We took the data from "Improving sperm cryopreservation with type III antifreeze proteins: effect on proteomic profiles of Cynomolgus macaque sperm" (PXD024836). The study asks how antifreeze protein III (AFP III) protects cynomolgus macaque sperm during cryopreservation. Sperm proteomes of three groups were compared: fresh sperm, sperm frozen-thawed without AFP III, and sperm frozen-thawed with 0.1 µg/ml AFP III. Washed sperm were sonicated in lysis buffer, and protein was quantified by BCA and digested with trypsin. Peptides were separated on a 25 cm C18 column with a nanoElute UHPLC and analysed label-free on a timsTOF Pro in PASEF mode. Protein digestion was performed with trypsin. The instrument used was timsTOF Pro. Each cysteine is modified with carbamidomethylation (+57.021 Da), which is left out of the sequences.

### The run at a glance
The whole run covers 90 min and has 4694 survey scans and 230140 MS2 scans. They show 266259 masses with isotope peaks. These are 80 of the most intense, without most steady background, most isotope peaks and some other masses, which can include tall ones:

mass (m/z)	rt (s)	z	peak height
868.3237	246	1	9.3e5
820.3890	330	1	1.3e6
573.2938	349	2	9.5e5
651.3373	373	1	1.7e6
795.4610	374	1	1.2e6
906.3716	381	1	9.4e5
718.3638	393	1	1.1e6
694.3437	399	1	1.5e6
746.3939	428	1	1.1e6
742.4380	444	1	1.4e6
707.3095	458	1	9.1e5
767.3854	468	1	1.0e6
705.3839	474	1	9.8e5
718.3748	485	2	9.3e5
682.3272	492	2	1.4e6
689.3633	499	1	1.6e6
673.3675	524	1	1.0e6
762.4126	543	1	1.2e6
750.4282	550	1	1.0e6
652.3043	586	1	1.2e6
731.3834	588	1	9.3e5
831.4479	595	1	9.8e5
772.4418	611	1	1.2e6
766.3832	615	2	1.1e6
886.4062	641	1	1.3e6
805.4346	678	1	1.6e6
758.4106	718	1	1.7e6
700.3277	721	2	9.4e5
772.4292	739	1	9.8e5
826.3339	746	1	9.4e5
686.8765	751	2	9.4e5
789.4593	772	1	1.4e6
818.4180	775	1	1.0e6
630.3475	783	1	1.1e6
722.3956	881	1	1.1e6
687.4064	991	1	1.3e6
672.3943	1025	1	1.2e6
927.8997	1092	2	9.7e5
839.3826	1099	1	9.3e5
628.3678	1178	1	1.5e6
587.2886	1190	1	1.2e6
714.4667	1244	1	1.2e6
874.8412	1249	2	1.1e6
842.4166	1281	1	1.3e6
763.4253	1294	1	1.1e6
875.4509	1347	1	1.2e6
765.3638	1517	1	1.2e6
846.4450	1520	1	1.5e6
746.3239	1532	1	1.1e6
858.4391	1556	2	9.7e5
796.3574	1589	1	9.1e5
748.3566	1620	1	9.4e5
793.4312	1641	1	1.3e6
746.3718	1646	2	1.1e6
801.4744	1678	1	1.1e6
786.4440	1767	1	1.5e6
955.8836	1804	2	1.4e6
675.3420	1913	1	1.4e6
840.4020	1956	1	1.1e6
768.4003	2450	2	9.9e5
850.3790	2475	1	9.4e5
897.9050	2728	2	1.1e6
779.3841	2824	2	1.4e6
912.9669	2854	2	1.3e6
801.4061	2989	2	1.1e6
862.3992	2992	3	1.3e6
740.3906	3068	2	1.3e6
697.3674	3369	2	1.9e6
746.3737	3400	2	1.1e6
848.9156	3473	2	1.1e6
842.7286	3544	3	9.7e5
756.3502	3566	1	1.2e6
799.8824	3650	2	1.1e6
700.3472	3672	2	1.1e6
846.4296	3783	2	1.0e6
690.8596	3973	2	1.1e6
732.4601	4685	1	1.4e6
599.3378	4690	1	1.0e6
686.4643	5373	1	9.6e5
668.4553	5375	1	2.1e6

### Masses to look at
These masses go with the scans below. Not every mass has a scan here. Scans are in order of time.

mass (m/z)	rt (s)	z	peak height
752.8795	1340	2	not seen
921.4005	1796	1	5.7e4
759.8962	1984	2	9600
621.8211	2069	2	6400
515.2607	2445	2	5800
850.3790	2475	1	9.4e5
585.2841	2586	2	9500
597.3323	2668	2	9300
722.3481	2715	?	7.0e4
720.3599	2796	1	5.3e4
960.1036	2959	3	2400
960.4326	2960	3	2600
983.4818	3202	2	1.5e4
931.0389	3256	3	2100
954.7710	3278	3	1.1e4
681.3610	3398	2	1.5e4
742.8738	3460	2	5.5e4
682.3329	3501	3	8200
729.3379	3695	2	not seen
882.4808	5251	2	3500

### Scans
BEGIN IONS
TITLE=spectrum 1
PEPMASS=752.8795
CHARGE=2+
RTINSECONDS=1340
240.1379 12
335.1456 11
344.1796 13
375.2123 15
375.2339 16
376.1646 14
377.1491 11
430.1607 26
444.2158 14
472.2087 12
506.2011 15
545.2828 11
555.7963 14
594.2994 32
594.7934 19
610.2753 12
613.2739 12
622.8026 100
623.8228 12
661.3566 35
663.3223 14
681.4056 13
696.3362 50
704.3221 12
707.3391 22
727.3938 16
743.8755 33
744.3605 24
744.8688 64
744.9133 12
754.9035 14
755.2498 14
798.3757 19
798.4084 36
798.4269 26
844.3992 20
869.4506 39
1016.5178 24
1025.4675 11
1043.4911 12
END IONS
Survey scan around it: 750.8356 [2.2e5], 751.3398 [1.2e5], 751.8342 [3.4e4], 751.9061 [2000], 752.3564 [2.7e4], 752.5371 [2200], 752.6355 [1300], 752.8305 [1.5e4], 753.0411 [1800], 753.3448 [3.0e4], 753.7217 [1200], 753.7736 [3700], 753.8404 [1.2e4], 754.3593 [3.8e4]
First choice: LFGGNFAHQASVTR
Match probability: 99%
Runners-up: nothing close
Assigned peaks: y3 at 375.2339, b5-NH3 at 472.2087, y11(2+) at 594.2994, y12(2+) at 622.8026, y6 at 661.3566, y13(2+) at 696.3362, b7 at 707.3391, precursor-H2O(2+) at 743.8755, precursor-NH3(2+) at 744.3605, y7 at 798.4269, b8 at 844.3992, y8 at 869.4506, y9 at 1016.5178, b10-H2O at 1025.4675, b10 at 1043.4911

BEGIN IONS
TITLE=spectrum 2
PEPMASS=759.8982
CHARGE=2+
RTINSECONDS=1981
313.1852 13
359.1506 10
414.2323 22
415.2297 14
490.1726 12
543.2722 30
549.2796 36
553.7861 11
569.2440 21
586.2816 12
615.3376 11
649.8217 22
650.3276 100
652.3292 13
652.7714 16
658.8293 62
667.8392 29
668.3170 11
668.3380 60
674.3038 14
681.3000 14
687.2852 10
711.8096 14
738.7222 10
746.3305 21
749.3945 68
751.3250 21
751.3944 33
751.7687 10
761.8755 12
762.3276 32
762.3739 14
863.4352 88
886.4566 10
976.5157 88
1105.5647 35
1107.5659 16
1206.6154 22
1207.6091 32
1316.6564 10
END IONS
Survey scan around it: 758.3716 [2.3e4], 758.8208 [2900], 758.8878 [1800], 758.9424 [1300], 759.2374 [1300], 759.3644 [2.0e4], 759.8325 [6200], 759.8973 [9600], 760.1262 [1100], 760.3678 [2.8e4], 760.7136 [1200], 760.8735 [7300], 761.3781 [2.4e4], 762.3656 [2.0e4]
First choice: AIQTELNVTSSDLK
Match probability: 99%
Runners-up: nothing close
Assigned peaks: b3 at 313.1852, int. QTE at 359.1506, b4 at 414.2323, b5 at 543.2722, y5 at 549.2796, y6 at 650.3276, y12-H2O(2+) at 658.8293, y12(2+) at 667.8392, y7 at 749.3945, precursor-NH3(2+) at 751.3944, y8 at 863.4352, y9 at 976.5157, y10 at 1105.5647, y11 at 1206.6154, y12-H2O at 1316.6564

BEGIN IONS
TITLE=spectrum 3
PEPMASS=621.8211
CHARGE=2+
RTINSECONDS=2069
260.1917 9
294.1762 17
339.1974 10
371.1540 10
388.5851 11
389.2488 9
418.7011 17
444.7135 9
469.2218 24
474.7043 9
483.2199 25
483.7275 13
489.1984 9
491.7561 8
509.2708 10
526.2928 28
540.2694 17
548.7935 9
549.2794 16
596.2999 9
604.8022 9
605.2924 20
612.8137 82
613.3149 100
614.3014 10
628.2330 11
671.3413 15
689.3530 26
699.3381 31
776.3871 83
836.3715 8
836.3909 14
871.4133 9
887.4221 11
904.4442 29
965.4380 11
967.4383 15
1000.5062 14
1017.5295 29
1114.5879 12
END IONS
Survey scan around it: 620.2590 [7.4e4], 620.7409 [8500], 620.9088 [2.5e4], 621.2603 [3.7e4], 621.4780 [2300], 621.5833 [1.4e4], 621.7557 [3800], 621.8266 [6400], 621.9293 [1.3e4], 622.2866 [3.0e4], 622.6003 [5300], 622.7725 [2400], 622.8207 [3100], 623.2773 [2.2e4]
First choice: QPLQSYHELK
Match probability: 99%
Runners-up: nothing close
Assigned peaks: y2 at 260.1917, b3 at 339.1974, b7-H2O(2+) at 418.7011, b8-H2O(2+) at 483.2199, y8(2+) at 509.2708, y4 at 526.2928, b9-NH3(2+) at 540.2694, y9-H2O(2+) at 548.7935, y9-NH3(2+) at 549.2794, precursor-H2O(2+) at 612.8137, precursor-NH3(2+) at 613.3149, y5-H2O at 671.3413, y5 at 689.3530, b6-H2O at 699.3381, y6 at 776.3871, b7-H2O at 836.3909, y7-NH3 at 887.4221, y7 at 904.4442, b8-H2O at 965.4380, y8-NH3 at 1000.5062, y8 at 1017.5295, y9 at 1114.5879

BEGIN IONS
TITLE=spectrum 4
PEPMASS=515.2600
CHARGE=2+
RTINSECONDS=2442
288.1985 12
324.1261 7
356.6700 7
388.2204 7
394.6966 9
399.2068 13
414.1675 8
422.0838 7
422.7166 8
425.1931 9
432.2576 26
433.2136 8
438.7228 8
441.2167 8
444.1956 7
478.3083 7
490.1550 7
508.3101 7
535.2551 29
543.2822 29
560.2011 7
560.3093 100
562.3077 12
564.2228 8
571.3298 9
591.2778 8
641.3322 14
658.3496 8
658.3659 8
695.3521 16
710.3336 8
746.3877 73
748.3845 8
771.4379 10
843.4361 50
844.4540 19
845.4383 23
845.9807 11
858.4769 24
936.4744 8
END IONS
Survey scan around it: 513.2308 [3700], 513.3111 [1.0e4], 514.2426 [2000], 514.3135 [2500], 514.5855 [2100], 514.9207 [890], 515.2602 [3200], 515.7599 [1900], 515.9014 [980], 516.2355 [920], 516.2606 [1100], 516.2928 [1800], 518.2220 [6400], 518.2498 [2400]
First choice: WPWQGSLR
Match probability: 99%
Runners-up: nothing close
Assigned peaks: y2 at 288.1985, y4 at 432.2576, y5-NH3 at 543.2822, y5 at 560.3093, y6 at 746.3877, y7 at 843.4361

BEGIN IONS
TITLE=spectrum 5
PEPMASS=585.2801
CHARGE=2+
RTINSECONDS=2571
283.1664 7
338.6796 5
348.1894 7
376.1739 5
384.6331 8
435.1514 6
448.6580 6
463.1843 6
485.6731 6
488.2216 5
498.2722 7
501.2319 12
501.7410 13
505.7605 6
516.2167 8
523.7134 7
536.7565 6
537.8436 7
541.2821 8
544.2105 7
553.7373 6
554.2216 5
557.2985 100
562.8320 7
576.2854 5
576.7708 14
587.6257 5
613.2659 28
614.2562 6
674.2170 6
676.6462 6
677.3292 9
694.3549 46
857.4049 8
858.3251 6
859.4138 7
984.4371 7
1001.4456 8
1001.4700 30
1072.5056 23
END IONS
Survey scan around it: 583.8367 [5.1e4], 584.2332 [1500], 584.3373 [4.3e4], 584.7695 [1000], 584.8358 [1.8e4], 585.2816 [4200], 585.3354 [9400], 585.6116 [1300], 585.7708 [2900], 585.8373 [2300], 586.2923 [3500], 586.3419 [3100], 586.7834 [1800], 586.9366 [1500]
First choice: PAGSYHPVGER
Match probability: 85%
Runners-up: nothing close
Assigned peaks: y6-H2O(2+) at 338.6796, y10(2+) at 536.7565, y5 at 557.2985, precursor-NH3(2+) at 576.7708, b6 at 613.2659, y6-NH3 at 677.3292, y6 at 694.3549, y9-NH3 at 984.4371, y9 at 1001.4700, y10 at 1072.5056

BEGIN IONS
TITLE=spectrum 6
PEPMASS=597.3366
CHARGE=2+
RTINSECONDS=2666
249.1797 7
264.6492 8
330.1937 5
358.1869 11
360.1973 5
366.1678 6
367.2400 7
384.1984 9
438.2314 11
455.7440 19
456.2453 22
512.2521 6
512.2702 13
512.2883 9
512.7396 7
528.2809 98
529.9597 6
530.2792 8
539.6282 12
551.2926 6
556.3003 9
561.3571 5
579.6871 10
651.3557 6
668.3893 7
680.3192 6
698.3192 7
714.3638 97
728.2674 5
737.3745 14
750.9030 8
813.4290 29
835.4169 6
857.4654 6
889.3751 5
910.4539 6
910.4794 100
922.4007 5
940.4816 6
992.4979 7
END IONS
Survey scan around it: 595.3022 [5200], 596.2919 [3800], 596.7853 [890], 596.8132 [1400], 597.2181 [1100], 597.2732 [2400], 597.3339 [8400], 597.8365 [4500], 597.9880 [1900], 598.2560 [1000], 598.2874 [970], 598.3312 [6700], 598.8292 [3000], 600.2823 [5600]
First choice: VALPVWPAQGR
Match probability: 99%
Runners-up: nothing close
Assigned peaks: y5(2+) at 264.6492, y3 at 360.1973, y8(2+) at 455.7440, y8(2+) isotope at 456.2453, y9(2+) at 512.2883, y5 at 528.2809, int. PVWPA at 551.2926, y6 at 714.3638, y7 at 813.4290, y8 at 910.4794

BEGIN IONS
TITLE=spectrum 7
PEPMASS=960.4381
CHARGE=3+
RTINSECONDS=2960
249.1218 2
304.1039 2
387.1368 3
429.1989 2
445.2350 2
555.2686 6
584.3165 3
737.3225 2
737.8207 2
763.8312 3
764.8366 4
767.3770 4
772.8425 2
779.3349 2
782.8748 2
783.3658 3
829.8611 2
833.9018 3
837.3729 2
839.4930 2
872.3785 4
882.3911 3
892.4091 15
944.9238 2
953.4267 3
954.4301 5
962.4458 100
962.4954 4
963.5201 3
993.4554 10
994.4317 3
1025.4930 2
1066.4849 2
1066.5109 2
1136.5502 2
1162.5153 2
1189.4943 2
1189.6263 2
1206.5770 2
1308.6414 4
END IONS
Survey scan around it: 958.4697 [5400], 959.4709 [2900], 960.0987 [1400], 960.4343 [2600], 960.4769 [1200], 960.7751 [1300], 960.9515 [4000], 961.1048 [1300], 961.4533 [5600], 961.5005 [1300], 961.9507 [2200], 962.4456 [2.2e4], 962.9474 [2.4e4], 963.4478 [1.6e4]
First choice: VGDSPVPGAGAYADDTAGAAAATGDGDILM[+15.9949]R with an M+1 precursor
Match probability: 60%
Runners-up: nothing close
Assigned peaks: b6 at 555.2686, y8 at 892.4091, precursor-NH3(3+) at 954.4301, y9 at 993.4554, y25(2+) at 1162.5153, y12 at 1206.5770

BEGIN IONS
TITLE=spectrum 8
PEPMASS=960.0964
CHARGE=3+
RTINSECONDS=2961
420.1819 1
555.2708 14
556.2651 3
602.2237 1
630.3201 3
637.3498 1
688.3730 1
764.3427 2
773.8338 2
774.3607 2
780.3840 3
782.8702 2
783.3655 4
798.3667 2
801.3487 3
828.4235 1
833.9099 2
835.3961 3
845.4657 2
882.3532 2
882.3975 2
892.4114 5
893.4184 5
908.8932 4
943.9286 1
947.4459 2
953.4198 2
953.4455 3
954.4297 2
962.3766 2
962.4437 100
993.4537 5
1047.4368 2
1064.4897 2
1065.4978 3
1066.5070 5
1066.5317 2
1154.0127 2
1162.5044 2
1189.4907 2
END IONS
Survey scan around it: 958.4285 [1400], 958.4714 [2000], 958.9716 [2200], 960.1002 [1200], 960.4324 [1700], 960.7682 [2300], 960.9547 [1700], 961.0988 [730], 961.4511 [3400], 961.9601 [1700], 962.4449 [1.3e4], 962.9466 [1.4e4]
First choice: VGDSPVPGAGAYADDTAGAAAATGDGDILM[+15.9949]R
Match probability: 60%
Runners-up: nothing close
Assigned peaks: b6 at 555.2708, b9 at 780.3840, y7 at 835.3961, y8 at 892.4114, y8 isotope at 893.4184, precursor-NH3(3+) at 954.4297, y9 at 993.4537, y10 at 1064.4897, y25-NH3(2+) at 1154.0127, y25(2+) at 1162.5044

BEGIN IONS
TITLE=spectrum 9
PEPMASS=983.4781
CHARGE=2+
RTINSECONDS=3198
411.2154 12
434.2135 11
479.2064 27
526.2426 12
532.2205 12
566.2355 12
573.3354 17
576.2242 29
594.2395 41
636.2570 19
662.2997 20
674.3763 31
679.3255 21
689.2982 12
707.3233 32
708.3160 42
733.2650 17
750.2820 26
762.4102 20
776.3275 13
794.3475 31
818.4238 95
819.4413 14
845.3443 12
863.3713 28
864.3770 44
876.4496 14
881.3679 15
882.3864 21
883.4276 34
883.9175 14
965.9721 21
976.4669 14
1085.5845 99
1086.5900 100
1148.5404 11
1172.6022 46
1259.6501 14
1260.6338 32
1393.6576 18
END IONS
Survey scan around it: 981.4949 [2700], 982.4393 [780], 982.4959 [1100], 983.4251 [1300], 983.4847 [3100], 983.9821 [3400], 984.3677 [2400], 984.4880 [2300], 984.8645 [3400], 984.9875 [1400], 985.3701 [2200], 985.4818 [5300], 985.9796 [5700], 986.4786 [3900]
First choice: SIYDDISSPGLGSTPLTSR
Match probability: 99%
Runners-up: nothing close
Assigned peaks: b4 at 479.2064, y5 at 573.3354, b5-H2O at 576.2242, b5 at 594.2395, y6 at 674.3763, a6 at 679.3255, b6-H2O at 689.2982, b6 at 707.3233, b7-H2O at 776.3275, b7 at 794.3475, y8 at 818.4238, b8-H2O at 863.3713, b8 at 881.3679, y17(2+) at 883.4276, y11 at 1085.5845, y11 isotope at 1086.5900, b11 at 1148.5404, y12 at 1172.6022, y13 at 1259.6501, b14 at 1393.6576

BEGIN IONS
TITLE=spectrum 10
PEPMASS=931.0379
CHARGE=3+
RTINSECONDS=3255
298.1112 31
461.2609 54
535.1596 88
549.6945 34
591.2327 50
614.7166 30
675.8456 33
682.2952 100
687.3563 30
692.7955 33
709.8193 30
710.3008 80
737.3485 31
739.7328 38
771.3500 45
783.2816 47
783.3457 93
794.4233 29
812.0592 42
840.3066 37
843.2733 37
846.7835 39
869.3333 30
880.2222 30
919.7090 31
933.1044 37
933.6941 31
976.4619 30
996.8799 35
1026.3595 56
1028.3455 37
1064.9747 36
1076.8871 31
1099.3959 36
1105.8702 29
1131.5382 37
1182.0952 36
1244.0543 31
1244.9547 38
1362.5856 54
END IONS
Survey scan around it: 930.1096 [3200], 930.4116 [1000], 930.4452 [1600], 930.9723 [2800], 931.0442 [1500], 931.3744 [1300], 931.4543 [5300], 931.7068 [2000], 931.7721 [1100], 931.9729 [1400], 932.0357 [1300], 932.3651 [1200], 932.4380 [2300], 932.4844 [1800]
First choice: QCMDTFGGEAEFGPTECYSYLNSK
Match probability: 90%
Runners-up: nothing close
Assigned peaks: b4 at 535.1596, y12(2+) at 709.8193, b6 at 783.2816, y13(2+) at 783.3457, b7 at 840.3066, b9 at 1026.3595

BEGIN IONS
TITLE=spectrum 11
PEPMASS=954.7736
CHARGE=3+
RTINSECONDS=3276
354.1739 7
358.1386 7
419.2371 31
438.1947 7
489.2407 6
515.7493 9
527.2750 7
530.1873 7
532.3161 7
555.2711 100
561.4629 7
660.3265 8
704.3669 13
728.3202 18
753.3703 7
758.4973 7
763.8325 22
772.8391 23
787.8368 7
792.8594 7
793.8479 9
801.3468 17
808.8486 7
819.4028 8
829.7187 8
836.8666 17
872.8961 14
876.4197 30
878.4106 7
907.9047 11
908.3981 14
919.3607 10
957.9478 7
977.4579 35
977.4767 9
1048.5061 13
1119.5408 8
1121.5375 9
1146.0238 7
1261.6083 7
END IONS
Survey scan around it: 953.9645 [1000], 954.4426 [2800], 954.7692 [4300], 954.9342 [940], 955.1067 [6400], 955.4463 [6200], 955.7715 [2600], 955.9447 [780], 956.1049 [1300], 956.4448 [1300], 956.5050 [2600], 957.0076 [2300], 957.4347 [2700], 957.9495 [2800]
First choice: VGDSPVPGAGAYADDTAGAAAATGDGDILMR
Match probability: 90%
Runners-up: nothing close
Assigned peaks: int. PGAGA at 354.1739, y3 at 419.2371, b5-H2O at 438.1947, y9(2+) at 489.2407, y10-H2O(2+) at 515.7493, y4 at 532.3161, b6 at 555.2711, y6 at 704.3669, y7 at 819.4028, y8 at 876.4197, y9 at 977.4767, y10 at 1048.5061, y11 at 1119.5408, y25-NH3(2+) at 1146.0238, y13 at 1261.6083

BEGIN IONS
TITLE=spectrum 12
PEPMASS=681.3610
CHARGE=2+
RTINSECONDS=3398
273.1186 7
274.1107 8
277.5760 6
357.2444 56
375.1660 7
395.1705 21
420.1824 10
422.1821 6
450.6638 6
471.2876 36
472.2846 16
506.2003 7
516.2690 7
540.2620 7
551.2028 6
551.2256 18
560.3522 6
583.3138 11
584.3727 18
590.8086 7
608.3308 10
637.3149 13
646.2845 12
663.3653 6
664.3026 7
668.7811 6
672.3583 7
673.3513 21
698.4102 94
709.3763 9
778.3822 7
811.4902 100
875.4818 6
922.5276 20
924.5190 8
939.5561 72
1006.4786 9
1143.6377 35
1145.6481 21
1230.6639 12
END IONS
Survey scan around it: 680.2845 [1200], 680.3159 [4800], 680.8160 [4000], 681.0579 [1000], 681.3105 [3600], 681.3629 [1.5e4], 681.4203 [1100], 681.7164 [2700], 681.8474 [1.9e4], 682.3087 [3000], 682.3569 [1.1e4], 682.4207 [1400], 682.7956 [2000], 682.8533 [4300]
First choice: MSGFQINLNPLK
Match probability: 99%
Runners-up: nothing close
Assigned peaks: y3 at 357.2444, int. SGFQ at 420.1824, y4 at 471.2876, b5 at 551.2256, y5 at 584.3727, b6-H2O at 646.2845, b6 at 664.3026, precursor-H2O(2+) at 672.3583, y6 at 698.4102, y7 at 811.4902, y8-NH3 at 922.5276, y8 at 939.5561, y10 at 1143.6377, y11 at 1230.6639

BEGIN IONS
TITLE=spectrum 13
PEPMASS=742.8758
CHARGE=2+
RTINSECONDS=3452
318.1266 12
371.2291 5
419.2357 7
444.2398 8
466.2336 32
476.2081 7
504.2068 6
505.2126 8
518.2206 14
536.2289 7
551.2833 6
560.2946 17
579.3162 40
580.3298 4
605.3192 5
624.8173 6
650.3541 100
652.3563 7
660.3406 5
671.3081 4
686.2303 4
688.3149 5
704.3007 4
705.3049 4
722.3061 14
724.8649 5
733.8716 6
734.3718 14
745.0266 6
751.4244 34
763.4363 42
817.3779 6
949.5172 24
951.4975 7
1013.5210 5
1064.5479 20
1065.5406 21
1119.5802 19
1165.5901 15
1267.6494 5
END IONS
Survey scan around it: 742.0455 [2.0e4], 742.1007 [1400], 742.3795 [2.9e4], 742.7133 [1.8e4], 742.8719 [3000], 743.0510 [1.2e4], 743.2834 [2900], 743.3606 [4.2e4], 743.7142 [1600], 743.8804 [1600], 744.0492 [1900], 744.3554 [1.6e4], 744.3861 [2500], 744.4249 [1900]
First choice: FATTDWIAIYQR
Match probability: 99%
Runners-up: nothing close
Assigned peaks: int. TTD at 318.1266, y3 at 466.2336, int. TTDW at 504.2068, b5-H2O at 518.2206, b5 at 536.2289, y4 at 579.3162, y10-H2O(2+) at 624.8173, y5 at 650.3541, y11-H2O(2+) at 660.3406, b6-H2O at 704.3007, b6 at 722.3061, precursor-H2O(2+) at 733.8716, precursor-NH3(2+) at 734.3718, y6 at 763.4363, b7-H2O at 817.3779, y7 at 949.5172, y8 at 1064.5479, y9 at 1165.5901

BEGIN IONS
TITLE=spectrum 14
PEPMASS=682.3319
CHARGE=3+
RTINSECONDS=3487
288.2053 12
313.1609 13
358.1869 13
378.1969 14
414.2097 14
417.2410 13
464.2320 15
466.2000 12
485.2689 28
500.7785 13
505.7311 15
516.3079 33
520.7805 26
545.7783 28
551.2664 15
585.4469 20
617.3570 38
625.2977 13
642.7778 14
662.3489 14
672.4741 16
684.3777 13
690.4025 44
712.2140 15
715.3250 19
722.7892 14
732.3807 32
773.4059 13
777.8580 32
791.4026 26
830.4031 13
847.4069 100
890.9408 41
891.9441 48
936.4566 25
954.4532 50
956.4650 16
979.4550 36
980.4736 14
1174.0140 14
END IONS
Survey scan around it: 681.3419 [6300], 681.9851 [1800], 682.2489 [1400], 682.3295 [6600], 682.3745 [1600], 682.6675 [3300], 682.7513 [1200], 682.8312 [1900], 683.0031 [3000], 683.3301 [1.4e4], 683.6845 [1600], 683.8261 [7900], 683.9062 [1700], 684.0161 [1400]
First choice: TYIIHYYLMDDTVEIR
Match probability: 99%
Runners-up: nothing close
Assigned peaks: b3 at 378.1969, int. IHY at 414.2097, y3 at 417.2410, y4 at 516.3079, y5 at 617.3570, y6 at 732.3807, y12(2+) at 777.8580, b6 at 791.4026, y7 at 847.4069, y14(2+) at 890.9408, b7-H2O at 936.4566, b7 at 954.4532

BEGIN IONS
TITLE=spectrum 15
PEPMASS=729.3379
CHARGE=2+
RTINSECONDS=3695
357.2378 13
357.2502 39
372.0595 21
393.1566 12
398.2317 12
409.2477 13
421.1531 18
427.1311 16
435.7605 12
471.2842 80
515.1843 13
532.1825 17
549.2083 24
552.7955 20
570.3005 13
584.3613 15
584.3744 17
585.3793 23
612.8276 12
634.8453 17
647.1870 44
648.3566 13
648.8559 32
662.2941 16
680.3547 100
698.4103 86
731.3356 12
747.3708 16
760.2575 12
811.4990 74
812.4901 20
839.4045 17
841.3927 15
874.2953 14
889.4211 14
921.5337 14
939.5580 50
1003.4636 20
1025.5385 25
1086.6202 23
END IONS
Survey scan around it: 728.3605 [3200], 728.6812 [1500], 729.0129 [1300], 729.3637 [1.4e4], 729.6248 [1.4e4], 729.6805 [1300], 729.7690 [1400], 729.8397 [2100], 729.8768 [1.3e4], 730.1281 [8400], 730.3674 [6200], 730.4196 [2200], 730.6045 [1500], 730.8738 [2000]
Compared with scan 12, the neutral mass is about 95.95 Da heavier. Shared peaks include scan 12's y3, y4, y5, y6, y7 and y8. Moved by the same mass: scan 12's b5 to 647.1870.
First choice: M[+15.9949]S[+79.9663]GFQINLNPLK
Match probability: 98%
Runners-up: nothing close
Assigned peaks: y3 at 357.2502, b3 at 372.0595, b4-H3PO4 at 421.1531, y4 at 471.2842, b5-H3PO4 at 549.2083, y5 at 584.3744, b5 at 647.1870, b6-H3PO4 at 662.2941, precursor-H3PO4(2+) at 680.3547, y6 at 698.4103, y7 at 811.4990, b8-H3PO4 at 889.4211, y8 at 939.5580, b9-H3PO4 at 1003.4636, y9 at 1086.6202

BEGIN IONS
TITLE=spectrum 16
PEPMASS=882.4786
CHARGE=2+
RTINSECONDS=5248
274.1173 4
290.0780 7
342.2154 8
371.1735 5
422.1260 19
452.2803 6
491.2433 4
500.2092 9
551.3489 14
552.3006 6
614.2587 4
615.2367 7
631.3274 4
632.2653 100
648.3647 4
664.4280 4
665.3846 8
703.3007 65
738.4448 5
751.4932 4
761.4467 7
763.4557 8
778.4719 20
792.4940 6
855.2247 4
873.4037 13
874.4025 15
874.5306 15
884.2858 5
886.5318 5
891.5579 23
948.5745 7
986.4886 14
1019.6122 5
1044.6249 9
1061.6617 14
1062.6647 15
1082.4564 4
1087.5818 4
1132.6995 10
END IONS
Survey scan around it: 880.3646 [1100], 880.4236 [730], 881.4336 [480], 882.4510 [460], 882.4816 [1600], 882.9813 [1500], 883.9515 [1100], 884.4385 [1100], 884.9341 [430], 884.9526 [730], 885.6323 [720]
First choice: LNLPINIIGLAPLCEN
Match probability: 90%
Runners-up: nothing close
Assigned peaks: int. LC at 274.1173, int. CE at 290.0780, int. PLC at 371.1735, y3 at 422.1260, int. PLCE at 500.2092, b5 at 551.3489, y5-H2O at 614.2587, y5-NH3 at 615.2367, y5 at 632.2653, b6-NH3 at 648.3647, b6 at 665.3846, y6 at 703.3007, b7-NH3 at 761.4467, b7 at 778.4719, y8 at 873.4037, b8-NH3 at 874.5306, b8 at 891.5579, b9 at 948.5745, y9 at 986.4886, b10-NH3 at 1044.6249, b10 at 1061.6617, b10 isotope at 1062.6647, b11 at 1132.6995

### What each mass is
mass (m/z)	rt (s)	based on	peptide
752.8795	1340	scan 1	LFGGNFAHQASVTR
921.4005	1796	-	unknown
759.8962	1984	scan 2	AIQTELNVTSSDLK
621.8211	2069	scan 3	QPLQSYHELK
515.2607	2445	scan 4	WPWQGSLR
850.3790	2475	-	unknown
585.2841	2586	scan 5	PAGSYHPVGER
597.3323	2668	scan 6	VALPVWPAQGR
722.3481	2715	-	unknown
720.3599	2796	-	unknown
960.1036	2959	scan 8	VGDSPVPGAGAYADDTAGAAAATGDGDILM[+15.9949]R (uncertain)
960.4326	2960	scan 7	VGDSPVPGAGAYADDTAGAAAATGDGDILM[+15.9949]R with an M+1 precursor (uncertain)
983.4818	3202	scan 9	SIYDDISSPGLGSTPLTSR
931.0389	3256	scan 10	QCMDTFGGEAEFGPTECYSYLNSK
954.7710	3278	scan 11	VGDSPVPGAGAYADDTAGAAAATGDGDILMR
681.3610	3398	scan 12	MSGFQINLNPLK
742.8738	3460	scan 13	FATTDWIAIYQR
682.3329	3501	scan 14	TYIIHYYLMDDTVEIR
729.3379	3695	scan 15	M[+15.9949]S[+79.9663]GFQINLNPLK
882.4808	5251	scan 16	LNLPINIIGLAPLCEN